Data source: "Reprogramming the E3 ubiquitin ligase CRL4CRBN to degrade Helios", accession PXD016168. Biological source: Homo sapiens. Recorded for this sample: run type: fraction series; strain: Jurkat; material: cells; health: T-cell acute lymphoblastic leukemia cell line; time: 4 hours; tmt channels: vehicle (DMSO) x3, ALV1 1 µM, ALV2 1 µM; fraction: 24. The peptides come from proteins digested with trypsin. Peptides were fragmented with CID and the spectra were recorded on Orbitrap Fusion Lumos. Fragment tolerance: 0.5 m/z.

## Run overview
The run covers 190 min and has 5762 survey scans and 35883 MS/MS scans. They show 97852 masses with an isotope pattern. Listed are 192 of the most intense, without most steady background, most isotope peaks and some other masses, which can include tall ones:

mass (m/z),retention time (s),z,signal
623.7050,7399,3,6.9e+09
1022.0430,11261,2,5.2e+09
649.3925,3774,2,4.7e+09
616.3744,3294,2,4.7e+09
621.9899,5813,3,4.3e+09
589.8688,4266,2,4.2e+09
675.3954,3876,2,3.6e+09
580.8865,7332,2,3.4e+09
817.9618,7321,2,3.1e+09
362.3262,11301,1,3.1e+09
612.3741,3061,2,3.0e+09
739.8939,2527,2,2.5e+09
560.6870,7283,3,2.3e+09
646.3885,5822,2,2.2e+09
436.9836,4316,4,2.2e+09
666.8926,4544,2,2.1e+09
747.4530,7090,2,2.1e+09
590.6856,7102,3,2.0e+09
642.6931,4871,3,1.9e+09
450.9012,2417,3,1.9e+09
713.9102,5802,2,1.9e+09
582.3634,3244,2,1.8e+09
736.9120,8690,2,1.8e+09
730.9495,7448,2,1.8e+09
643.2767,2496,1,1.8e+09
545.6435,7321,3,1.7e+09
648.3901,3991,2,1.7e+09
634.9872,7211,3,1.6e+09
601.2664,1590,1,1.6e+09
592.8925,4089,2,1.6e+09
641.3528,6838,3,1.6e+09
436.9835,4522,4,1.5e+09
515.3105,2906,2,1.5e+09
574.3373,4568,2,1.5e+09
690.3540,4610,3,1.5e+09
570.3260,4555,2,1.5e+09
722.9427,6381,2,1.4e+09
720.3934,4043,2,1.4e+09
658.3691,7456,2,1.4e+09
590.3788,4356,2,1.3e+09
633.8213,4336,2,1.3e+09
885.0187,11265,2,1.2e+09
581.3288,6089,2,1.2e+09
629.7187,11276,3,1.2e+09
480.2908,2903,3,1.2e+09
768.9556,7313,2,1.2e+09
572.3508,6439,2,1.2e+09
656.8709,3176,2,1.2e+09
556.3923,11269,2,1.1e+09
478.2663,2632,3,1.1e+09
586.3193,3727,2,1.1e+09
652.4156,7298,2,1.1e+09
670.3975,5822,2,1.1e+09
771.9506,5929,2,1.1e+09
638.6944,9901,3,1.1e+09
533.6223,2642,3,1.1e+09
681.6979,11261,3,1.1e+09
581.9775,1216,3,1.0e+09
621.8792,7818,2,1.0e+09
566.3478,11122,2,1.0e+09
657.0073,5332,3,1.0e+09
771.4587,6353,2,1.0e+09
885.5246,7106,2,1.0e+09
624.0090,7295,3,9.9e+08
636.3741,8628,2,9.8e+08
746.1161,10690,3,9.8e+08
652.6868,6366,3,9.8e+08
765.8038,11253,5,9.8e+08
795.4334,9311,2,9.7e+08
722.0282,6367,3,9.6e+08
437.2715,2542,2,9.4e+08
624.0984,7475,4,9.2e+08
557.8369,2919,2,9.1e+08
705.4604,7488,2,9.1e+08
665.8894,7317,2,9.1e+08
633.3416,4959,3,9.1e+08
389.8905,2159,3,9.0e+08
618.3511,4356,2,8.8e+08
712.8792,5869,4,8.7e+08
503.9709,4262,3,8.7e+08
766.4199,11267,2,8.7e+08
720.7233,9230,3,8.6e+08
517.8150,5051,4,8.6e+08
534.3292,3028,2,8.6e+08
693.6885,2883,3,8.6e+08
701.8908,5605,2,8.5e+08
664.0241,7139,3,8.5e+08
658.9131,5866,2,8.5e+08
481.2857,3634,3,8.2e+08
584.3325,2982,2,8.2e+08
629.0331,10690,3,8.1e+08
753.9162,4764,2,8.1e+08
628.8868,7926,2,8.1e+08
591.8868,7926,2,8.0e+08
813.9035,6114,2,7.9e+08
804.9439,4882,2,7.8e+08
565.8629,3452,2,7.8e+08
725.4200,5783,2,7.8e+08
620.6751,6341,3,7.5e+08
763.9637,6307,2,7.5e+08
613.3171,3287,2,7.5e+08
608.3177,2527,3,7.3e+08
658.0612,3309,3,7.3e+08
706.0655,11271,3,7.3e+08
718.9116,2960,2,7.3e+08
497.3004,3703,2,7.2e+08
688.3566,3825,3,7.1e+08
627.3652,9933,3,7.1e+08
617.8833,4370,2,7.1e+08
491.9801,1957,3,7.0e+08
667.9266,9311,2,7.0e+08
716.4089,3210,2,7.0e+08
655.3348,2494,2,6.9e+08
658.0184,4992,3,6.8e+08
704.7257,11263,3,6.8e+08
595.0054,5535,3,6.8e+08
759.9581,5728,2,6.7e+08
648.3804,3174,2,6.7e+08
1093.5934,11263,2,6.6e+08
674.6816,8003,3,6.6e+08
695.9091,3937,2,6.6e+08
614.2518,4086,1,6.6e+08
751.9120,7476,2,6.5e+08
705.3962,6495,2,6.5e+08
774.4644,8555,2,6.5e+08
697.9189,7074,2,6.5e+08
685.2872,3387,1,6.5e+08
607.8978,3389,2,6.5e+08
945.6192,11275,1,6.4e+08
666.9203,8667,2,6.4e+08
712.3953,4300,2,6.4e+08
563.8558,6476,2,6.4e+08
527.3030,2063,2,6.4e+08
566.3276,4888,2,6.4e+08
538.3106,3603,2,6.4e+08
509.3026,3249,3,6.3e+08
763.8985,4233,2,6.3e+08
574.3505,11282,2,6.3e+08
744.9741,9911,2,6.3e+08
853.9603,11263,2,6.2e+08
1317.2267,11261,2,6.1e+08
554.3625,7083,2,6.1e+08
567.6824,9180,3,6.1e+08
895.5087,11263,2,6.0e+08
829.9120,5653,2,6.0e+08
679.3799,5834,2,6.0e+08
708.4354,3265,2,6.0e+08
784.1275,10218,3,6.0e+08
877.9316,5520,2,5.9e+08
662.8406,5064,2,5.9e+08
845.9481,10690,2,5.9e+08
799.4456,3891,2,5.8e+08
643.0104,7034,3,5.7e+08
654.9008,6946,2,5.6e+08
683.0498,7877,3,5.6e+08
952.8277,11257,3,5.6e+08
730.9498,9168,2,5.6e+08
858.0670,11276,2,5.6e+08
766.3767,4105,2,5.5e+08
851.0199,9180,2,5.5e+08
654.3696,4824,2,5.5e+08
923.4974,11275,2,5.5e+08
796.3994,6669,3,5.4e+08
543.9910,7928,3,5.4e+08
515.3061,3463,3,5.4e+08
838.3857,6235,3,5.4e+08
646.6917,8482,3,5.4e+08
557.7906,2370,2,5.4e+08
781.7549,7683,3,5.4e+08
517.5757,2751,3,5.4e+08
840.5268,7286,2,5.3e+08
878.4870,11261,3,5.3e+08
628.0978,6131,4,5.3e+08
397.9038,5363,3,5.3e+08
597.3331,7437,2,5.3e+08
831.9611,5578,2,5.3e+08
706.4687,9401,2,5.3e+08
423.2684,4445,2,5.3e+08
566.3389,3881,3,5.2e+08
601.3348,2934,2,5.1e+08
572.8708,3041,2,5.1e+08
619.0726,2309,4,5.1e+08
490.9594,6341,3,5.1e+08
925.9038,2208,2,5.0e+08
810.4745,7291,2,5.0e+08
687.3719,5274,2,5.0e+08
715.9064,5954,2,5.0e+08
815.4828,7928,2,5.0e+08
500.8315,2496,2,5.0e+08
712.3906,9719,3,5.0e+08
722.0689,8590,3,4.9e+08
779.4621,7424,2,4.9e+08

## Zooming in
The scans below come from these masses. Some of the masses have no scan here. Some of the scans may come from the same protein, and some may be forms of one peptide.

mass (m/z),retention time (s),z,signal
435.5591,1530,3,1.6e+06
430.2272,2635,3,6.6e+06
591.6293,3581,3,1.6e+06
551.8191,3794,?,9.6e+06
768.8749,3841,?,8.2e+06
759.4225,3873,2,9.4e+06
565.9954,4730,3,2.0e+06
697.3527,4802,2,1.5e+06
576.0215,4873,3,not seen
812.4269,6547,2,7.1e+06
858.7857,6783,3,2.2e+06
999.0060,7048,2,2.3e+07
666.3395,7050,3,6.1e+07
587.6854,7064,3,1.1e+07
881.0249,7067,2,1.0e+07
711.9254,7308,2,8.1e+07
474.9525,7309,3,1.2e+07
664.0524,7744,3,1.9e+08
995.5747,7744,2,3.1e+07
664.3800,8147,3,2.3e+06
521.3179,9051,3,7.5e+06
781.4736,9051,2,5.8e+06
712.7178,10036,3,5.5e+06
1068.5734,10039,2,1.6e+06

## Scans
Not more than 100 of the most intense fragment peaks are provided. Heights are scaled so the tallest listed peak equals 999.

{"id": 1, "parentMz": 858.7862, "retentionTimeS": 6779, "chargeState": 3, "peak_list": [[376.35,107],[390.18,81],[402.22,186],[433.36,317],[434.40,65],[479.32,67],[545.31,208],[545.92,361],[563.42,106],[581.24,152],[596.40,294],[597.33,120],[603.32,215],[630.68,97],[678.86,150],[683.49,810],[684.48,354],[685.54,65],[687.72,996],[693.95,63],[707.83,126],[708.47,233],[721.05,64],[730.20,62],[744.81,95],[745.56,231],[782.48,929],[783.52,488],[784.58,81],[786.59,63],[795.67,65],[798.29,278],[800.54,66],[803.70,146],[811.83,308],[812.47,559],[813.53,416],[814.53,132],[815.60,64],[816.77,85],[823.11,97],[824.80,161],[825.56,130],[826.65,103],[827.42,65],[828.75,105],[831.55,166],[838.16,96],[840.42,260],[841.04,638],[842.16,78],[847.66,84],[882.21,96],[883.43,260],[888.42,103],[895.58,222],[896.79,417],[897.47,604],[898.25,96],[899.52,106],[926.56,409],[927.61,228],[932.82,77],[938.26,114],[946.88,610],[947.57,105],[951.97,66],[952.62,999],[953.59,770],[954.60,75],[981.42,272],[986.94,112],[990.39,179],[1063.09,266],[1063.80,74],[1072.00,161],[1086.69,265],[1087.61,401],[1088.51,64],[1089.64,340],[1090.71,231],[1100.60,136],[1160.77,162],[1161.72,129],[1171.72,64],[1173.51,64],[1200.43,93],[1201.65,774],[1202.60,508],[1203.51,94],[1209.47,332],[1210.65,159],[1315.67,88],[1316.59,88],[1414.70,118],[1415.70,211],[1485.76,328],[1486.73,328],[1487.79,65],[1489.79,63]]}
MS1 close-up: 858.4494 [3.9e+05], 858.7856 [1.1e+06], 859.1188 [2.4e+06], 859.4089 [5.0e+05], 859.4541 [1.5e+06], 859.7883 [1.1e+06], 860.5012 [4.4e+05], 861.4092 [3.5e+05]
Explained peaks: {"376.35": "y1", "402.22": "b2", "433.36": "y2", "434.40": "y2 13C", "545.31": "y8++", "596.40": "y3", "597.33": "y3 13C", "603.32": "b5", "630.68": "y10++", "683.49": "y4", "684.48": "y4 13C", "687.72": "y11++", "707.83": "b12++", "744.81": "y12++", "782.48": "y5", "783.52": "y5 13C", "811.83": "b14++", "831.55": "b15-H2O++", "840.42": "b15++", "895.58": "y6", "896.79": "b16++", "926.56": "b8", "927.61": "b8 13C", "938.26": "y15++", "946.88": "b17++", "952.62": "y7", "953.59": "y7 13C", "1089.64": "y8", "1090.71": "y8 13C", "1160.77": "y9", "1161.72": "y9 13C", "1201.65": "b10", "1202.60": "b10 13C", "1315.67": "b11", "1316.59": "b11 13C", "1414.70": "b12", "1485.76": "b13", "1486.73": "b13 13C"}
Peptide: [TMT6plex]-GDSGGPLLC[Carbamidomethyl]N[Deamidated]NVAHGIVSYGK[TMT6plex]
ID confidence: likely
Next best: [TMT6plex]-GDSGGPLLC[Carbamidomethyl]NN[Deamidated]VAHGIVSYGK[TMT6plex] (long shot)
These differ only in where the modification sits.

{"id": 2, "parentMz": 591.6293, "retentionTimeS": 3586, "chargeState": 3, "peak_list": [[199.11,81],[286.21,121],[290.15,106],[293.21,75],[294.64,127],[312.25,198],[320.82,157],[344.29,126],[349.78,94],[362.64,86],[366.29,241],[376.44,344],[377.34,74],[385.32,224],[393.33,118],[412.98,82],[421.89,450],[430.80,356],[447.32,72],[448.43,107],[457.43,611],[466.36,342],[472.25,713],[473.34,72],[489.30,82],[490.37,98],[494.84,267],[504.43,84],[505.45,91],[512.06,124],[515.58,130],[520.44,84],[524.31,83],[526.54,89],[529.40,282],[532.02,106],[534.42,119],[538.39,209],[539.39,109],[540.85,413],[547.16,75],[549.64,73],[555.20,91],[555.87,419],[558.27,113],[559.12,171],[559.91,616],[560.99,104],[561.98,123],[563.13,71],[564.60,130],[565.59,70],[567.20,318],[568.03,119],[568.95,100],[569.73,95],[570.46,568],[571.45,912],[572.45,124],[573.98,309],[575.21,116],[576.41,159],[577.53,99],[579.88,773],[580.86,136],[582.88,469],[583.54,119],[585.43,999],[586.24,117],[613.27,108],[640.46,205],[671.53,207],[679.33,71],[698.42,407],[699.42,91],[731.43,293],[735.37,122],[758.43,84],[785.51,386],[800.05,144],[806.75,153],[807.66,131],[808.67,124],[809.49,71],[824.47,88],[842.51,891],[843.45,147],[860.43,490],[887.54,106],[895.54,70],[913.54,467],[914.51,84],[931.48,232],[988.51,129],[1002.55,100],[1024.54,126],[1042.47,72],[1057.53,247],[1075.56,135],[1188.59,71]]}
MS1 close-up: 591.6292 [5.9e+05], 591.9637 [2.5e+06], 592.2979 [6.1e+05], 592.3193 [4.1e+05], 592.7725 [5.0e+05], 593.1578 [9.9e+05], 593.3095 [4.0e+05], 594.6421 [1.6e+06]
Explained peaks: {"293.21": "y4++", "312.25": "y2", "344.29": "b1", "349.78": "y5++", "393.33": "y6++", "421.89": "y7++", "457.43": "y8++ or b2", "466.36": "b6++", "472.25": "y3", "473.34": "y3 13C", "494.84": "b7++", "538.39": "b8++", "571.45": "b3", "572.45": "b3 13C", "585.43": "y4", "586.24": "y4 13C", "698.42": "y5", "699.42": "y5 13C", "731.43": "b4 or b11++", "785.51": "y6", "800.05": "b12++", "842.51": "y7", "860.43": "b5", "895.54": "y8-H2O", "913.54": "y8", "914.51": "y8 13C", "931.48": "b6", "988.51": "b7", "1042.47": "y9", "1057.53": "b8-H2O", "1075.56": "b8", "1188.59": "b9"}
Peptide: [TMT6plex]-NLNC[Carbamidomethyl]EAGSLLC[Carbamidomethyl]HR
ID confidence: near certain
Next best: -

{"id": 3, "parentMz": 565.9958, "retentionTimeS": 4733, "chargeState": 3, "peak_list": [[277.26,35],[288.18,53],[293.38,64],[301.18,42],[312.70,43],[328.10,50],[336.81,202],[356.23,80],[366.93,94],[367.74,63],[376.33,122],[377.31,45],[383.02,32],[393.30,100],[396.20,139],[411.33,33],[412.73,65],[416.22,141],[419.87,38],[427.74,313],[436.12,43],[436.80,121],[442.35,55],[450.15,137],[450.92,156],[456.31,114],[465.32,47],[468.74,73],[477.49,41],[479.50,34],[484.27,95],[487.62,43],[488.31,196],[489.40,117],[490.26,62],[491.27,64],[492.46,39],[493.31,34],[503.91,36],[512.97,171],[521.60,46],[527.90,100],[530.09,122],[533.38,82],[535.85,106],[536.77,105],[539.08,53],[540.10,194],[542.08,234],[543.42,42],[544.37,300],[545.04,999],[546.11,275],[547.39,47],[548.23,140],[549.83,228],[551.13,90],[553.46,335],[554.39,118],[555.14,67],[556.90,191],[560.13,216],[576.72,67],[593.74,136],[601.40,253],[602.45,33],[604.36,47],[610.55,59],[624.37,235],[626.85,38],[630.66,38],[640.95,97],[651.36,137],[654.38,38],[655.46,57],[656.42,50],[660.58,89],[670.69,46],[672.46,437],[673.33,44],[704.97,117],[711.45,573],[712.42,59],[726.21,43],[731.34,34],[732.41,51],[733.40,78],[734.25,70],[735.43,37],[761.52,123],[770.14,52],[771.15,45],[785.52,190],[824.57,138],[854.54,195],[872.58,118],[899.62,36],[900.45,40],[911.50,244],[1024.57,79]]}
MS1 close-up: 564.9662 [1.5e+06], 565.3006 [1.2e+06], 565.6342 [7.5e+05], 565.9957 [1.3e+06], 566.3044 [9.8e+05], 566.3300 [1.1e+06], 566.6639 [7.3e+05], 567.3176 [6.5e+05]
Explained peaks: {"288.18": "y2", "416.22": "y3", "427.74": "b7-H2O++", "436.80": "b7++", "456.31": "y8++", "488.31": "b3", "512.97": "y9++", "527.90": "b9-H2O++", "553.46": "y4", "554.39": "y4 13C", "560.13": "precursor-H2O+++", "601.40": "b4", "602.45": "b4 13C", "624.37": "y5", "640.95": "b11++", "654.38": "b5-H2O", "672.46": "b5", "673.33": "b5 13C", "704.97": "b12++", "711.45": "y6", "712.42": "y6 13C", "761.52": "b13++", "785.52": "b6", "824.57": "y7", "854.54": "b7-H2O", "872.58": "b7", "911.50": "y8", "1024.57": "y9"}
Peptide: [TMT6plex]-SGNIALSLSAHQLR
ID confidence: near certain
Next best: -

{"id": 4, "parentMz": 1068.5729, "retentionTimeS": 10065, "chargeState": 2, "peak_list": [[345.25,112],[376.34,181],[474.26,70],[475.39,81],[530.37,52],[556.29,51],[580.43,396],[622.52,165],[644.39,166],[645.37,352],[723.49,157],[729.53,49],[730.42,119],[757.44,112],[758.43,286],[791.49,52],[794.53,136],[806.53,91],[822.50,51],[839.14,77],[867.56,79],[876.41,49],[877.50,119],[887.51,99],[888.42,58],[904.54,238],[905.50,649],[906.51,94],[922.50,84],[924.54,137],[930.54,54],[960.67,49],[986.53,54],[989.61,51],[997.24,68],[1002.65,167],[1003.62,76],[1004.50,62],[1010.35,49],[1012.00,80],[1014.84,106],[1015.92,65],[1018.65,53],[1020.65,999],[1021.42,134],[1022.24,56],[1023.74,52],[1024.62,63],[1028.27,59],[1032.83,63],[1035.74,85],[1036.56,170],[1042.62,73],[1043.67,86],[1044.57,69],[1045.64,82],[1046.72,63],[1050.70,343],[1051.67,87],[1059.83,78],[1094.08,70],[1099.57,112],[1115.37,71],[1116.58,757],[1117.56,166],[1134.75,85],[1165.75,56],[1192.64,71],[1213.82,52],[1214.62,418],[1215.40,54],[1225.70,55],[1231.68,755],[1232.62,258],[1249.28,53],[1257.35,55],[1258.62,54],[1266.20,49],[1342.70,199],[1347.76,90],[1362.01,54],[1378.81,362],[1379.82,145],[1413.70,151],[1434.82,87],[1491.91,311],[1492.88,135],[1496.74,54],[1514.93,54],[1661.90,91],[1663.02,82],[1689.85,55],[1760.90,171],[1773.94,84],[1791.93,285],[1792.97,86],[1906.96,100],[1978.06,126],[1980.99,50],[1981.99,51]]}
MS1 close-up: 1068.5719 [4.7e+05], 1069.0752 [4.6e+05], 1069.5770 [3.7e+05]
Explained peaks: {"345.25": "b1", "376.34": "y1", "474.26": "b2", "475.39": "y2", "622.52": "y3", "645.37": "b4", "723.49": "y4", "730.42": "a5", "758.43": "b5", "794.53": "y5", "877.50": "a6", "887.51": "b6-H2O", "905.50": "b6", "1002.65": "b7 or y7-H2O", "1020.65": "y7", "1059.83": "precursor-H2O++", "1099.57": "b8-NH3", "1116.58": "b8", "1117.56": "b8 13C", "1134.75": "y8", "1231.68": "y9", "1232.62": "y9 13C", "1342.70": "b10", "1378.81": "y10", "1379.82": "y10 13C", "1413.70": "b11", "1491.91": "y11", "1492.88": "y11 13C", "1496.74": "b12-H2O", "1514.93": "b12", "1661.90": "b13", "1760.90": "b14", "1773.94": "y14-H2O", "1791.93": "y14", "1792.97": "y14 13C"}
Peptide: [TMT6plex]-N[Deamidated]EGNIFPNPEATFVK[TMT6plex]
ID confidence: very likely
Next best: -

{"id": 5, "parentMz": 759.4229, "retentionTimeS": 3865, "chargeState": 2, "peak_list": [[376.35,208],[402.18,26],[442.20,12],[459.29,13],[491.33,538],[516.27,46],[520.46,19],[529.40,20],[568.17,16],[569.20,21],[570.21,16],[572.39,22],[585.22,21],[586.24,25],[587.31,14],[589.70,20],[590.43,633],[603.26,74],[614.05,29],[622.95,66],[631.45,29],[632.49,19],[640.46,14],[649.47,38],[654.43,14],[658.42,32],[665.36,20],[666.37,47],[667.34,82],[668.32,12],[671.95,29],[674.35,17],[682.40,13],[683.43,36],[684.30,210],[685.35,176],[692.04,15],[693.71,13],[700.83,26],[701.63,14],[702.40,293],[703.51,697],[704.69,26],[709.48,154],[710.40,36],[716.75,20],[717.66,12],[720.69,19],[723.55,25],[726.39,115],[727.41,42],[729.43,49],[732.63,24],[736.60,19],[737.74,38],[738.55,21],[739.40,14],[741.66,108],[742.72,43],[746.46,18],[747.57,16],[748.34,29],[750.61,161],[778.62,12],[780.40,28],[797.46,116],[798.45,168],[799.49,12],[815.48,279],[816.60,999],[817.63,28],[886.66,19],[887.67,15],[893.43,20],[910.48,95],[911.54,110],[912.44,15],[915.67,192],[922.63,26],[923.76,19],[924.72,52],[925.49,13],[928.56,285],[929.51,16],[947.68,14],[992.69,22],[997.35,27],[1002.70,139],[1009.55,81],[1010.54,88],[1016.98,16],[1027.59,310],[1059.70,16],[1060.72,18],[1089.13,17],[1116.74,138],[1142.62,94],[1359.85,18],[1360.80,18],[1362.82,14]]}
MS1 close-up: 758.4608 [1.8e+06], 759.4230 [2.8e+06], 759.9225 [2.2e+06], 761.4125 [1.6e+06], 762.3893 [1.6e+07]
Explained peaks: {"376.35": "y1", "402.18": "b4", "491.33": "y2", "516.27": "b5", "572.39": "y3-H2O", "585.22": "b6-H2O", "586.24": "b6-NH3", "590.43": "y3", "603.26": "b6", "622.95": "y9++", "658.42": "y10++", "684.30": "b7-H2O", "702.40": "b7", "703.51": "y4", "704.69": "y4 13C", "750.61": "precursor-H2O++", "797.46": "b8-H2O", "798.45": "b8-NH3", "799.49": "b8-NH3 13C", "815.48": "b8", "816.60": "y5", "817.63": "y5 13C", "910.48": "b9-H2O", "911.54": "b9-NH3", "912.44": "b9-NH3 13C", "915.67": "y6", "928.56": "b9", "929.51": "b9 13C", "1002.70": "y7", "1009.55": "b10-H2O", "1010.54": "b10-NH3", "1027.59": "b10", "1116.74": "y8", "1142.62": "b11"}
Peptide: DSAQNSVIIVDK[TMT6plex]
ID confidence: near certain
Next best: -

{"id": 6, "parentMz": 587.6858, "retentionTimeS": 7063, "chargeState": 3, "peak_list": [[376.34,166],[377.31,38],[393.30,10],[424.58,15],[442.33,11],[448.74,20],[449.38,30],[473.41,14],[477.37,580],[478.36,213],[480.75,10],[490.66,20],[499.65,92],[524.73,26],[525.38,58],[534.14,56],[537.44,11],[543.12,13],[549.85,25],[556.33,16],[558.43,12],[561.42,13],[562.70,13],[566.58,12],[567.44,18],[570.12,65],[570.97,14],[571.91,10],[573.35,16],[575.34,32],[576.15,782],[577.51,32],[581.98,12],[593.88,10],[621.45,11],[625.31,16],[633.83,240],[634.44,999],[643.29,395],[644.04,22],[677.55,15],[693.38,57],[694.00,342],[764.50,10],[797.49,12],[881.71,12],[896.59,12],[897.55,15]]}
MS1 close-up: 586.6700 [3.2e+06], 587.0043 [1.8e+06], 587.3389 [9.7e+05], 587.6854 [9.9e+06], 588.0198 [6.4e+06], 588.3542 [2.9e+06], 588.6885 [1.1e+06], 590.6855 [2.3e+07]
Explained peaks: {"376.34": "y1", "377.31": "y1 13C", "448.74": "b6++", "477.37": "y2", "478.36": "y2 13C", "499.65": "b7++", "576.15": "y3", "633.83": "b10-H2O++", "643.29": "b10++", "693.38": "b11++"}
Peptide: [TMT6plex]-LVPEEVTSTVTK[TMT6plex]
ID confidence: near certain
Next best: -

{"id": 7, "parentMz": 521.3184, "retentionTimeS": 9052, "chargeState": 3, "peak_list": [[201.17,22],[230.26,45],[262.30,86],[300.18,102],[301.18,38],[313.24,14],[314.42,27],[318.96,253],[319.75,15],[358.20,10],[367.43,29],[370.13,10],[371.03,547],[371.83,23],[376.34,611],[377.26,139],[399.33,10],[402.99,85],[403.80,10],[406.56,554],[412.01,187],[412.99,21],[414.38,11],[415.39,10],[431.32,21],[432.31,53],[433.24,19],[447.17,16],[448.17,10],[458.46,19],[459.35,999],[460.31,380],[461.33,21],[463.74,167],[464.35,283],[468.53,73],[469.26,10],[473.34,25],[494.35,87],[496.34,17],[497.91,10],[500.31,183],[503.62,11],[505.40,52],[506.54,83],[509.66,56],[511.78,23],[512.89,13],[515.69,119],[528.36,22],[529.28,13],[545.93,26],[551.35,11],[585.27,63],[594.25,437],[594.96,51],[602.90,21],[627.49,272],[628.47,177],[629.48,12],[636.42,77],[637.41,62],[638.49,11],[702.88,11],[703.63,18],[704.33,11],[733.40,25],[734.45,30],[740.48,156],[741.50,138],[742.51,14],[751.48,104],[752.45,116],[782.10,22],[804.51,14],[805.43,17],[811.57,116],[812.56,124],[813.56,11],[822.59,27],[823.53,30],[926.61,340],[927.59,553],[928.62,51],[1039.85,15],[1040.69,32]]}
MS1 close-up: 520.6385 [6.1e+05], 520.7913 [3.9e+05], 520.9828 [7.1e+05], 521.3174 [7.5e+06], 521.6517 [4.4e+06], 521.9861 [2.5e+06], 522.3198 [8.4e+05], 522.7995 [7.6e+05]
Explained peaks: {"262.30": "y2++", "314.42": "b5++", "318.96": "y3++", "371.03": "b6++", "376.34": "y1", "377.26": "y1 13C", "402.99": "y5-H2O++", "406.56": "b7++", "412.01": "y5++", "459.35": "y6-H2O++", "463.74": "b8++", "468.53": "y6++", "500.31": "a4", "505.40": "y2-H2O", "515.69": "precursor-H2O+++", "528.36": "b4", "594.25": "b10++", "627.49": "b5", "636.42": "y3", "733.40": "y4-H2O", "734.45": "y4-NH3", "740.48": "b6", "751.48": "y4", "811.57": "b7", "822.59": "y5", "926.61": "b8"}
Peptide: [TMT6plex]-LGGAVLADIM[Oxidation]K[TMT6plex]
ID confidence: near certain
Next best: -

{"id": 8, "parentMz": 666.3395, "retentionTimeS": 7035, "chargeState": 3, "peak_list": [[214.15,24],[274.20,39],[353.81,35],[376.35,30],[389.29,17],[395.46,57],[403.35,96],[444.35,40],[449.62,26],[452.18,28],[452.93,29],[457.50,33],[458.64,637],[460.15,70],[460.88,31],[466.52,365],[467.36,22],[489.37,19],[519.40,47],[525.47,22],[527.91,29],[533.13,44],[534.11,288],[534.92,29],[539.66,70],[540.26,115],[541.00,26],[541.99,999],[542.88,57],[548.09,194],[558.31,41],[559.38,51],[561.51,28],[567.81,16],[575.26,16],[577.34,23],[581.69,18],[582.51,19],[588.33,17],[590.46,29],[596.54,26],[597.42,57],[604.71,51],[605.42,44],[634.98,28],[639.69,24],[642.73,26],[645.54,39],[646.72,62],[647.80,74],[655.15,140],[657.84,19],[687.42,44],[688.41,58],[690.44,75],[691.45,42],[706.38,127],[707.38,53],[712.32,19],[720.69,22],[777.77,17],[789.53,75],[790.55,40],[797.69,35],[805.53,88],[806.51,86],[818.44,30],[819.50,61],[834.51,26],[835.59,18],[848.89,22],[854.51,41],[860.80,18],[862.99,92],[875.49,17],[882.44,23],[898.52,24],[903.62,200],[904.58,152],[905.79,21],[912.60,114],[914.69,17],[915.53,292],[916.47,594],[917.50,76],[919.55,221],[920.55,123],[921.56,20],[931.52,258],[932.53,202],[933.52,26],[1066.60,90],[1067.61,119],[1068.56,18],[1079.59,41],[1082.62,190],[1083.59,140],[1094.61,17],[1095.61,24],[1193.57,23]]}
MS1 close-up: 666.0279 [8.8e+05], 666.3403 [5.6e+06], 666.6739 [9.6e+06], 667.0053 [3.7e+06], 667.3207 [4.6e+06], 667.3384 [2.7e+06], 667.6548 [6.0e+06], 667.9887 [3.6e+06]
Explained peaks: {"274.20": "y2", "403.35": "b5++", "444.35": "y4", "458.64": "y8++", "540.26": "y9++ or y5-H2O", "541.99": "b7++", "558.31": "y5", "559.38": "b3-H2O", "577.34": "b3", "687.42": "y6", "688.41": "b4-H2O", "706.38": "b4", "707.38": "b4 13C", "805.53": "b5", "818.44": "y7", "915.53": "y8", "919.55": "b6", "920.55": "b6 13C", "1082.62": "b7", "1083.59": "b7 13C"}
Peptide: [TMT6plex]-SM[Oxidation]LEVNYPMENGIVR
ID confidence: very likely
Next best: -

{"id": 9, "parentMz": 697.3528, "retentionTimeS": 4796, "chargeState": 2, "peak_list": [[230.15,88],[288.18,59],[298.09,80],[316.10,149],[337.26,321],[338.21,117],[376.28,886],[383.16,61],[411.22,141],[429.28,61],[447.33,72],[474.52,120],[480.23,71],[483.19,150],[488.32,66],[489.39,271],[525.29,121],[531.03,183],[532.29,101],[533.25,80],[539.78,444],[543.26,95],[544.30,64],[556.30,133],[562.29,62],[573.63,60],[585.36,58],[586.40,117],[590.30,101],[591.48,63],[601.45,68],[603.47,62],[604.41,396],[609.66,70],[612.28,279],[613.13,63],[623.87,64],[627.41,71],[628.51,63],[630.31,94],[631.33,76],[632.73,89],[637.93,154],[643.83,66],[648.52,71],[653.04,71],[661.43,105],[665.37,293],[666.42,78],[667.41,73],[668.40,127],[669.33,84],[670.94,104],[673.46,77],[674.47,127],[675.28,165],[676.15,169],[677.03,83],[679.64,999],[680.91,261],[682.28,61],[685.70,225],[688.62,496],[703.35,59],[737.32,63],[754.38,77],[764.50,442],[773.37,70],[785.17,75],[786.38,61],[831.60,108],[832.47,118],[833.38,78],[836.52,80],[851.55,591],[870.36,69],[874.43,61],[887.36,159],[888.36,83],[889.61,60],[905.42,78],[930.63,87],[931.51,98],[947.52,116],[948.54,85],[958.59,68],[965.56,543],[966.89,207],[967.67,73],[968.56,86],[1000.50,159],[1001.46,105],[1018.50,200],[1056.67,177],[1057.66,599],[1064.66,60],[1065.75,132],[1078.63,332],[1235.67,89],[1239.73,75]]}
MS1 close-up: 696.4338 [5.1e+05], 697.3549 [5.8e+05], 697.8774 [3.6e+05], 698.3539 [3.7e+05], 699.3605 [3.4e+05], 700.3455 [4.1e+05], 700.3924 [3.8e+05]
Explained peaks: {"288.18": "a2", "298.09": "b2-H2O", "316.10": "b2", "376.28": "y1", "411.22": "b3-H2O", "429.28": "b3", "489.39": "y2", "525.29": "b4-H2O", "539.78": "y7++", "543.26": "b4", "586.40": "y3-H2O", "604.41": "y3", "612.28": "b5-H2O", "613.13": "b5-H2O 13C", "630.31": "b5", "688.62": "precursor-H2O++", "764.50": "y4", "773.37": "b6-NH3", "851.55": "y5", "887.36": "b7-H2O", "905.42": "b7", "947.52": "y6-H2O", "965.56": "y6", "1000.50": "b8-H2O", "1018.50": "b8", "1078.63": "y7"}
Peptide: EWLNSC[Carbamidomethyl]DLK[TMT6plex]
ID confidence: near certain
Next best: -

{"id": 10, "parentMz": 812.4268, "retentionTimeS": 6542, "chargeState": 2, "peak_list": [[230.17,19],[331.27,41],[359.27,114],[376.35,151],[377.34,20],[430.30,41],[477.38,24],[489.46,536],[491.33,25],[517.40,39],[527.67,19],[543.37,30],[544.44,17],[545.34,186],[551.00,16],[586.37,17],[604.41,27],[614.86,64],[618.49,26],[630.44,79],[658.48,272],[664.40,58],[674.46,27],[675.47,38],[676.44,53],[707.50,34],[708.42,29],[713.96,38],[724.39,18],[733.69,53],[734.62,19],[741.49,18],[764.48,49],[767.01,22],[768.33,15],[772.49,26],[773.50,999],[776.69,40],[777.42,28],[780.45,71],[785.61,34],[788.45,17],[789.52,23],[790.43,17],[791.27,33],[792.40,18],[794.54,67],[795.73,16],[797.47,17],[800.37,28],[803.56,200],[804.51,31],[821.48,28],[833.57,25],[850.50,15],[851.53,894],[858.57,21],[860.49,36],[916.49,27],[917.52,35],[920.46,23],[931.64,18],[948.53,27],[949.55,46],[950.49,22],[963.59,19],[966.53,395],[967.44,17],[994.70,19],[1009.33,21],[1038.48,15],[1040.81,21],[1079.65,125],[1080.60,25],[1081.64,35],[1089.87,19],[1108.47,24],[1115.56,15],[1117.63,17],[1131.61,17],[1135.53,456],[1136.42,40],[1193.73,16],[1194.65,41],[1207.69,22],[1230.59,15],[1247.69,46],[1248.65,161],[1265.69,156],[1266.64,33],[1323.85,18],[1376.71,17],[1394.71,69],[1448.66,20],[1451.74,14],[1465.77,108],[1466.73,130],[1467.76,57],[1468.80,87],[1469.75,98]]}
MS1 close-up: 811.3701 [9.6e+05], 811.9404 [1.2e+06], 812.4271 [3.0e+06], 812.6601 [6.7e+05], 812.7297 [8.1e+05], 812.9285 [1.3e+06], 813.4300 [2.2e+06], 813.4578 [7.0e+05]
Compared with scan 9, this peptide measures about 230.15 Da heavier. Shared peaks include that scan's y1, y2, y3, y4 and y5. Shifted by that mass: scan 9's b4 to 773.50, b5 to 860.49, b7 to 1135.53, b8 to 1248.65.
Explained peaks: {"331.27": "a1", "359.27": "b1", "376.35": "y1", "377.34": "y1 13C", "489.46": "y2", "517.40": "a2", "545.34": "b2", "604.41": "y3", "630.44": "a3", "658.48": "b3", "764.48": "y4", "773.50": "b4", "803.56": "precursor-H2O++", "833.57": "y5-H2O", "851.53": "y5", "860.49": "b5", "948.53": "y6-H2O", "949.55": "y6-NH3", "950.49": "y6-NH3 13C", "966.53": "y6", "967.44": "y6 13C", "1079.65": "y7", "1080.60": "y7 13C", "1135.53": "b7", "1136.42": "b7 13C", "1247.69": "y8-H2O", "1248.65": "b8", "1265.69": "y8", "1266.64": "y8 13C"}
Peptide: [TMT6plex]-EWLN[Deamidated]SC[Carbamidomethyl]DLK[TMT6plex]
ID confidence: near certain
Next best: -

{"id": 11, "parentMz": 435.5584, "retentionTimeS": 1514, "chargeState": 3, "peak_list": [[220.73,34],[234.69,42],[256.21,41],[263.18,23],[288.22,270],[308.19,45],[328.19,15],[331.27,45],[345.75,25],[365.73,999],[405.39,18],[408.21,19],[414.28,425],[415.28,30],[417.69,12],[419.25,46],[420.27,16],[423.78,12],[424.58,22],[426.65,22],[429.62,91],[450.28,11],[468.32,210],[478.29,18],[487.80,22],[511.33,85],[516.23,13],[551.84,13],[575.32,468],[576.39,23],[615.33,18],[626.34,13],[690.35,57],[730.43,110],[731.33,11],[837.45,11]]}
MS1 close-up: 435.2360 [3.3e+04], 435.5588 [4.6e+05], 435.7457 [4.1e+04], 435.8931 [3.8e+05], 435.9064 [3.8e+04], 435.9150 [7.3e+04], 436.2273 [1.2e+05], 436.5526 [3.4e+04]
Explained peaks: {"234.69": "b2++", "256.21": "y2-H2O", "288.22": "y5++", "308.19": "b3++", "345.75": "y6++", "365.73": "b4++", "414.28": "b5++", "419.25": "y7++", "429.62": "precursor-H2O+++", "468.32": "b2", "478.29": "y4", "575.32": "y5", "576.39": "y5 13C", "690.35": "y6", "730.43": "b4", "731.33": "b4 13C", "837.45": "y7"}
Peptide: [TMT6plex]-THFDPM[Oxidation]GVR
ID confidence: near certain
Next best: -

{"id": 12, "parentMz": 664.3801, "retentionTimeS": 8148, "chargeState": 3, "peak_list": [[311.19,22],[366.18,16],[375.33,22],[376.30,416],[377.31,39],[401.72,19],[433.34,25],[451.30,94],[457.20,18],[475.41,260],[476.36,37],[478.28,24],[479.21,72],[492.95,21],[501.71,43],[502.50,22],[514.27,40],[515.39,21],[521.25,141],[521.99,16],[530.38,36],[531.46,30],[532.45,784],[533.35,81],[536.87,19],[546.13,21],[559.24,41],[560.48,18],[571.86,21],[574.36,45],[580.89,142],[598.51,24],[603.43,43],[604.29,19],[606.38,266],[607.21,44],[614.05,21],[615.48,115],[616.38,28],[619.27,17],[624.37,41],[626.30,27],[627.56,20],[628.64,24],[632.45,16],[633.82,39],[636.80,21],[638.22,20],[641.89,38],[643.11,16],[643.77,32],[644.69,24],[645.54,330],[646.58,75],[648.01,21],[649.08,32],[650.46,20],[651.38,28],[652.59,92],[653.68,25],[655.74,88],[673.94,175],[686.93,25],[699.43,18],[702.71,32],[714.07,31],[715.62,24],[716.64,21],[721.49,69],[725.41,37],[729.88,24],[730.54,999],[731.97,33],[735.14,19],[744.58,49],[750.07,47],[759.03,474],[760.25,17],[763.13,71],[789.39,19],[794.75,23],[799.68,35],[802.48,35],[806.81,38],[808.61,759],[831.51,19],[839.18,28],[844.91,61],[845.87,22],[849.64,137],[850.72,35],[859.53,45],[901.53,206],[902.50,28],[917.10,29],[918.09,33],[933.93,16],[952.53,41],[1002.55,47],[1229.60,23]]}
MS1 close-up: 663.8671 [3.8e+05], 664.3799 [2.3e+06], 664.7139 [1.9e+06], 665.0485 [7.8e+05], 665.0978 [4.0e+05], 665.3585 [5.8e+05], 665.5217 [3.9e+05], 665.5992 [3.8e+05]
Explained peaks: {"376.30": "y1", "377.31": "y1 13C", "451.30": "b6++", "475.41": "y2", "476.36": "y2 13C", "521.25": "b8-H2O++", "532.45": "y3", "533.35": "y3 13C", "574.36": "b3", "580.89": "b9++", "615.48": "b10-H2O++", "624.37": "b10++", "645.54": "y4", "646.58": "y4 13C", "673.94": "b11++", "730.54": "b12++", "744.58": "y5", "759.03": "b13++", "802.48": "b5", "808.61": "b14++", "901.53": "b6", "902.50": "b6 13C", "1002.55": "b7"}
Peptide: [TMT6plex]-TQN[Deamidated]PMVTGTSVLGVK[TMT6plex]
ID confidence: toss-up
Next best: [TMT6plex]-TQ[Deamidated]NPMVTGTSVLGVK[TMT6plex] (long shot)
These differ only in where the modification sits.

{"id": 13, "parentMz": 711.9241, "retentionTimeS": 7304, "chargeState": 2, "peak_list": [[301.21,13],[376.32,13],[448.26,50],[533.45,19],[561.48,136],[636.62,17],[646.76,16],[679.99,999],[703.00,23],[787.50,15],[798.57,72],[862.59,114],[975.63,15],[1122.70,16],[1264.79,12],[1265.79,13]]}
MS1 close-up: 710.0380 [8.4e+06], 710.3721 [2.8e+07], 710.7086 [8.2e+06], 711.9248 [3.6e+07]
Explained peaks: {"376.32": "y1", "448.26": "b2", "533.45": "a3", "561.48": "b3", "703.00": "precursor-H2O++", "787.50": "b5", "862.59": "y5", "975.63": "y6", "1122.70": "y7"}
Peptide: [TMT6plex]-AFIPEM[Oxidation]LK[TMT6plex]
ID confidence: near certain
Next best: -

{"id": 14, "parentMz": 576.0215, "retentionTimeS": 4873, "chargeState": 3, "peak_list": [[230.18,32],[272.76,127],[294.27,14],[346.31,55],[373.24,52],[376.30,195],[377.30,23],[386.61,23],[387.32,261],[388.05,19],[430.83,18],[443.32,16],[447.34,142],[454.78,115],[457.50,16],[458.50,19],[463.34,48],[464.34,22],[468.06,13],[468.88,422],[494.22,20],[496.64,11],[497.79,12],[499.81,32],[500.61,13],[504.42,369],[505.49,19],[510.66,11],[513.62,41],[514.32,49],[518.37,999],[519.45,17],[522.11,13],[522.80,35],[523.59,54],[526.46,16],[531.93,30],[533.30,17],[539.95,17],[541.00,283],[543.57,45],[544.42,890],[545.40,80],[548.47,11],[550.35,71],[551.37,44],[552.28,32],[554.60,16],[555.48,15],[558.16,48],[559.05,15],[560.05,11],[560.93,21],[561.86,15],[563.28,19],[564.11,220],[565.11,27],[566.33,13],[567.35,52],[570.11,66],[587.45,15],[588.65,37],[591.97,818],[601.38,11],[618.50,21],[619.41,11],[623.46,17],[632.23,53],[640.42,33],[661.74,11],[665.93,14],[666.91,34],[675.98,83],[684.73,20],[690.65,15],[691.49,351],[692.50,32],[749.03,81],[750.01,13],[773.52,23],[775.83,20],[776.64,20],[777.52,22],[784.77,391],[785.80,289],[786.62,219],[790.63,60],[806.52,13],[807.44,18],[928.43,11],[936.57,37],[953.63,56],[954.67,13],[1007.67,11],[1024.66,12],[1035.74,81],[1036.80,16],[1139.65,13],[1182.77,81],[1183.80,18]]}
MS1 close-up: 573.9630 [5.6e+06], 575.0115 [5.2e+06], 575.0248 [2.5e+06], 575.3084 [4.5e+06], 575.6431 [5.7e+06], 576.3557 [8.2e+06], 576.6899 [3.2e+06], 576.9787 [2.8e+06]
Explained peaks: {"272.76": "y3++", "346.31": "y4++", "376.30": "y1", "377.30": "y1 13C", "387.32": "b3++ or y5-NH3++", "447.34": "y2", "468.88": "b4++", "518.37": "b5++", "544.42": "y3", "545.40": "y3 13C", "591.97": "b6++", "640.42": "b7++", "666.91": "b8-H2O++", "675.98": "b8++", "691.49": "y4", "692.50": "y4 13C", "773.52": "b3", "790.63": "y5", "936.57": "b4", "953.63": "y6", "954.67": "y6 13C", "1035.74": "b5", "1036.80": "b5 13C", "1182.77": "b6", "1183.80": "b6 13C"}
Peptide: [TMT6plex]-K[TMT6plex]GEYVFPAK[TMT6plex]
ID confidence: near certain
Next best: -

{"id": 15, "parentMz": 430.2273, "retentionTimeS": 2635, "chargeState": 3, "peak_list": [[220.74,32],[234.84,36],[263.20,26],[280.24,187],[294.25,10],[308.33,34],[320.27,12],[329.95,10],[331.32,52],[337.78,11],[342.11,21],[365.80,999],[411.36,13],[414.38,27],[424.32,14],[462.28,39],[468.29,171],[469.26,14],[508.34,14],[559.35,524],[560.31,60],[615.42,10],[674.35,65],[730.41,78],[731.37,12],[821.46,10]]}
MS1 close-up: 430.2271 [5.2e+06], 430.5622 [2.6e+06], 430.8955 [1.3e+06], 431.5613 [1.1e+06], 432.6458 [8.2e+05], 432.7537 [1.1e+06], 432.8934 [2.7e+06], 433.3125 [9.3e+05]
Against scan 11, this peptide measures about 15.99 Da lighter. The peaks in common include scan 11's b2, b2++, b3++, b4, b4++ and b5++. Moved by the same mass, divided by the ion's charge: scan 11's y4 to 462.28, y5 to 559.35, y5++ to 280.24, y6 to 674.35, y7 to 821.46.
Explained peaks: {"234.84": "b2++", "280.24": "y5++", "308.33": "b3++", "365.80": "b4++", "414.38": "b5++", "462.28": "y4", "468.29": "b2", "469.26": "b2 13C", "559.35": "y5", "560.31": "y5 13C", "615.42": "b3", "674.35": "y6", "730.41": "b4", "731.37": "b4 13C", "821.46": "y7"}
Peptide: [TMT6plex]-THFDPMGVR
ID confidence: near certain
Next best: -

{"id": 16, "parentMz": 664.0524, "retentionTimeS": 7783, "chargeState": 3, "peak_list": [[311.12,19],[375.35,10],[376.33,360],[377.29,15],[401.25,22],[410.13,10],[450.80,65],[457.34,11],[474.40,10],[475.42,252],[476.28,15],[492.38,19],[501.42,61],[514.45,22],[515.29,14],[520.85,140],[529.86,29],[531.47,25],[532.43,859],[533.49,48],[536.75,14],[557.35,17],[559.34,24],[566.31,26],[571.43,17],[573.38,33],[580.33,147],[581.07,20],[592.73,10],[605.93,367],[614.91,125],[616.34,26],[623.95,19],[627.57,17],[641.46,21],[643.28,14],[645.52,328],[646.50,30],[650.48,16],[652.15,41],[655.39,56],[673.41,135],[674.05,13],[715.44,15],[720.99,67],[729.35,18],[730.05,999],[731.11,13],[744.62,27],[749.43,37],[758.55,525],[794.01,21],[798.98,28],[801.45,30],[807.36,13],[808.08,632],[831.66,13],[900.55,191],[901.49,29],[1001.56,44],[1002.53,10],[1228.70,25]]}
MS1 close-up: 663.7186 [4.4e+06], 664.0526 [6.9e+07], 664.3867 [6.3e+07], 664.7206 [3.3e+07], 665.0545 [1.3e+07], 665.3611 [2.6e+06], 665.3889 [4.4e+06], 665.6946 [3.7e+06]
Explained peaks: {"376.33": "y1", "377.29": "y1 13C", "475.42": "y2", "476.28": "y2 13C", "501.42": "b7++", "514.45": "y3-H2O", "520.85": "b8-H2O++", "529.86": "b8++", "532.43": "y3", "533.49": "y3 13C", "573.38": "b3", "580.33": "b9++", "614.91": "b10-H2O++", "645.52": "y4", "646.50": "y4 13C", "673.41": "b11++", "720.99": "b12-H2O++", "730.05": "b12++", "744.62": "y5", "749.43": "b13-H2O++", "758.55": "b13++", "798.98": "b14-H2O++", "801.45": "b5", "808.08": "b14++", "900.55": "b6", "901.49": "b6 13C", "1001.56": "b7", "1002.53": "b7 13C", "1228.70": "b10-H2O"}
Peptide: [TMT6plex]-TQNPMVTGTSVLGVK[TMT6plex]
ID confidence: near certain
Next best: -

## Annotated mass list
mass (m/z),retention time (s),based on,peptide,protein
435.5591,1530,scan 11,[TMT6plex]-THFDPM[Oxidation]GVR,TRMT1L
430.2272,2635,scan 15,[TMT6plex]-THFDPMGVR,TRMT1L
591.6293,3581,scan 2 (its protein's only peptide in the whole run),[TMT6plex]-NLNC[Carbamidomethyl]EAGSLLC[Carbamidomethyl]HR,TESK1 (rests on one peptide)
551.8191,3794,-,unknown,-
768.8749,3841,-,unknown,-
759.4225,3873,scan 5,DSAQNSVIIVDK[TMT6plex],TFRC
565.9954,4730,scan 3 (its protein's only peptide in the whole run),[TMT6plex]-SGNIALSLSAHQLR,FBXW8 (rests on one peptide)
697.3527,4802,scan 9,EWLNSC[Carbamidomethyl]DLK[TMT6plex],SUPT16H
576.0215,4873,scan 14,[TMT6plex]-K[TMT6plex]GEYVFPAK[TMT6plex],MOV10
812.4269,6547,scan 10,[TMT6plex]-EWLN[Deamidated]SC[Carbamidomethyl]DLK[TMT6plex],SUPT16H
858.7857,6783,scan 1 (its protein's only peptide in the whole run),[TMT6plex]-GDSGGPLLC[Carbamidomethyl]N[Deamidated]NVAHGIVSYGK[TMT6plex] (site uncertain),CTSG (rests on one peptide)
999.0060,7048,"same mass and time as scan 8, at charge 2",[TMT6plex]-SM[Oxidation]LEVNYPMENGIVR,ACTR2
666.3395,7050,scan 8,[TMT6plex]-SM[Oxidation]LEVNYPMENGIVR,ACTR2
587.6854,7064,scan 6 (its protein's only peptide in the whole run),[TMT6plex]-LVPEEVTSTVTK[TMT6plex],CENPC (rests on one peptide)
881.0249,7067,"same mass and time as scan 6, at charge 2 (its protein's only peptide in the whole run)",[TMT6plex]-LVPEEVTSTVTK[TMT6plex],CENPC (rests on one peptide)
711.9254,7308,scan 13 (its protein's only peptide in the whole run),[TMT6plex]-AFIPEM[Oxidation]LK[TMT6plex],NRF1 (rests on one peptide)
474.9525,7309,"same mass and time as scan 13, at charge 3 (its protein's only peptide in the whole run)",[TMT6plex]-AFIPEM[Oxidation]LK[TMT6plex],NRF1 (rests on one peptide)
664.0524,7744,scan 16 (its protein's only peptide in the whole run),[TMT6plex]-TQNPMVTGTSVLGVK[TMT6plex],PSMB4 (rests on one peptide)
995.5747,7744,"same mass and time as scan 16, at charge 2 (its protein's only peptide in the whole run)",[TMT6plex]-TQNPMVTGTSVLGVK[TMT6plex],PSMB4 (rests on one peptide)
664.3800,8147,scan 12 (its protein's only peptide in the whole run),[TMT6plex]-TQN[Deamidated]PMVTGTSVLGVK[TMT6plex] (site uncertain),PSMB4 (rests on one peptide)
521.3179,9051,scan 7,[TMT6plex]-LGGAVLADIM[Oxidation]K[TMT6plex],ACTR2
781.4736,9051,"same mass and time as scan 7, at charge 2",[TMT6plex]-LGGAVLADIM[Oxidation]K[TMT6plex],ACTR2
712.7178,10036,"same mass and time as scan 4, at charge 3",[TMT6plex]-N[Deamidated]EGNIFPNPEATFVK[TMT6plex],SUPT16H
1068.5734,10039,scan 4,[TMT6plex]-N[Deamidated]EGNIFPNPEATFVK[TMT6plex],SUPT16H

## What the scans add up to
- Scans 4, 9 and 10: 2 peptides of FACT complex subunit SPT16 (SUPT16H, Q9Y5B9). These scans cover residues 582-596 and 884-892 of its 1047 residues.
- Scans 7 and 8: 2 peptides of Actin-related protein 2 (ACTR2, P61160). These scans cover residues 66-80 and 356-366 of its 394 residues.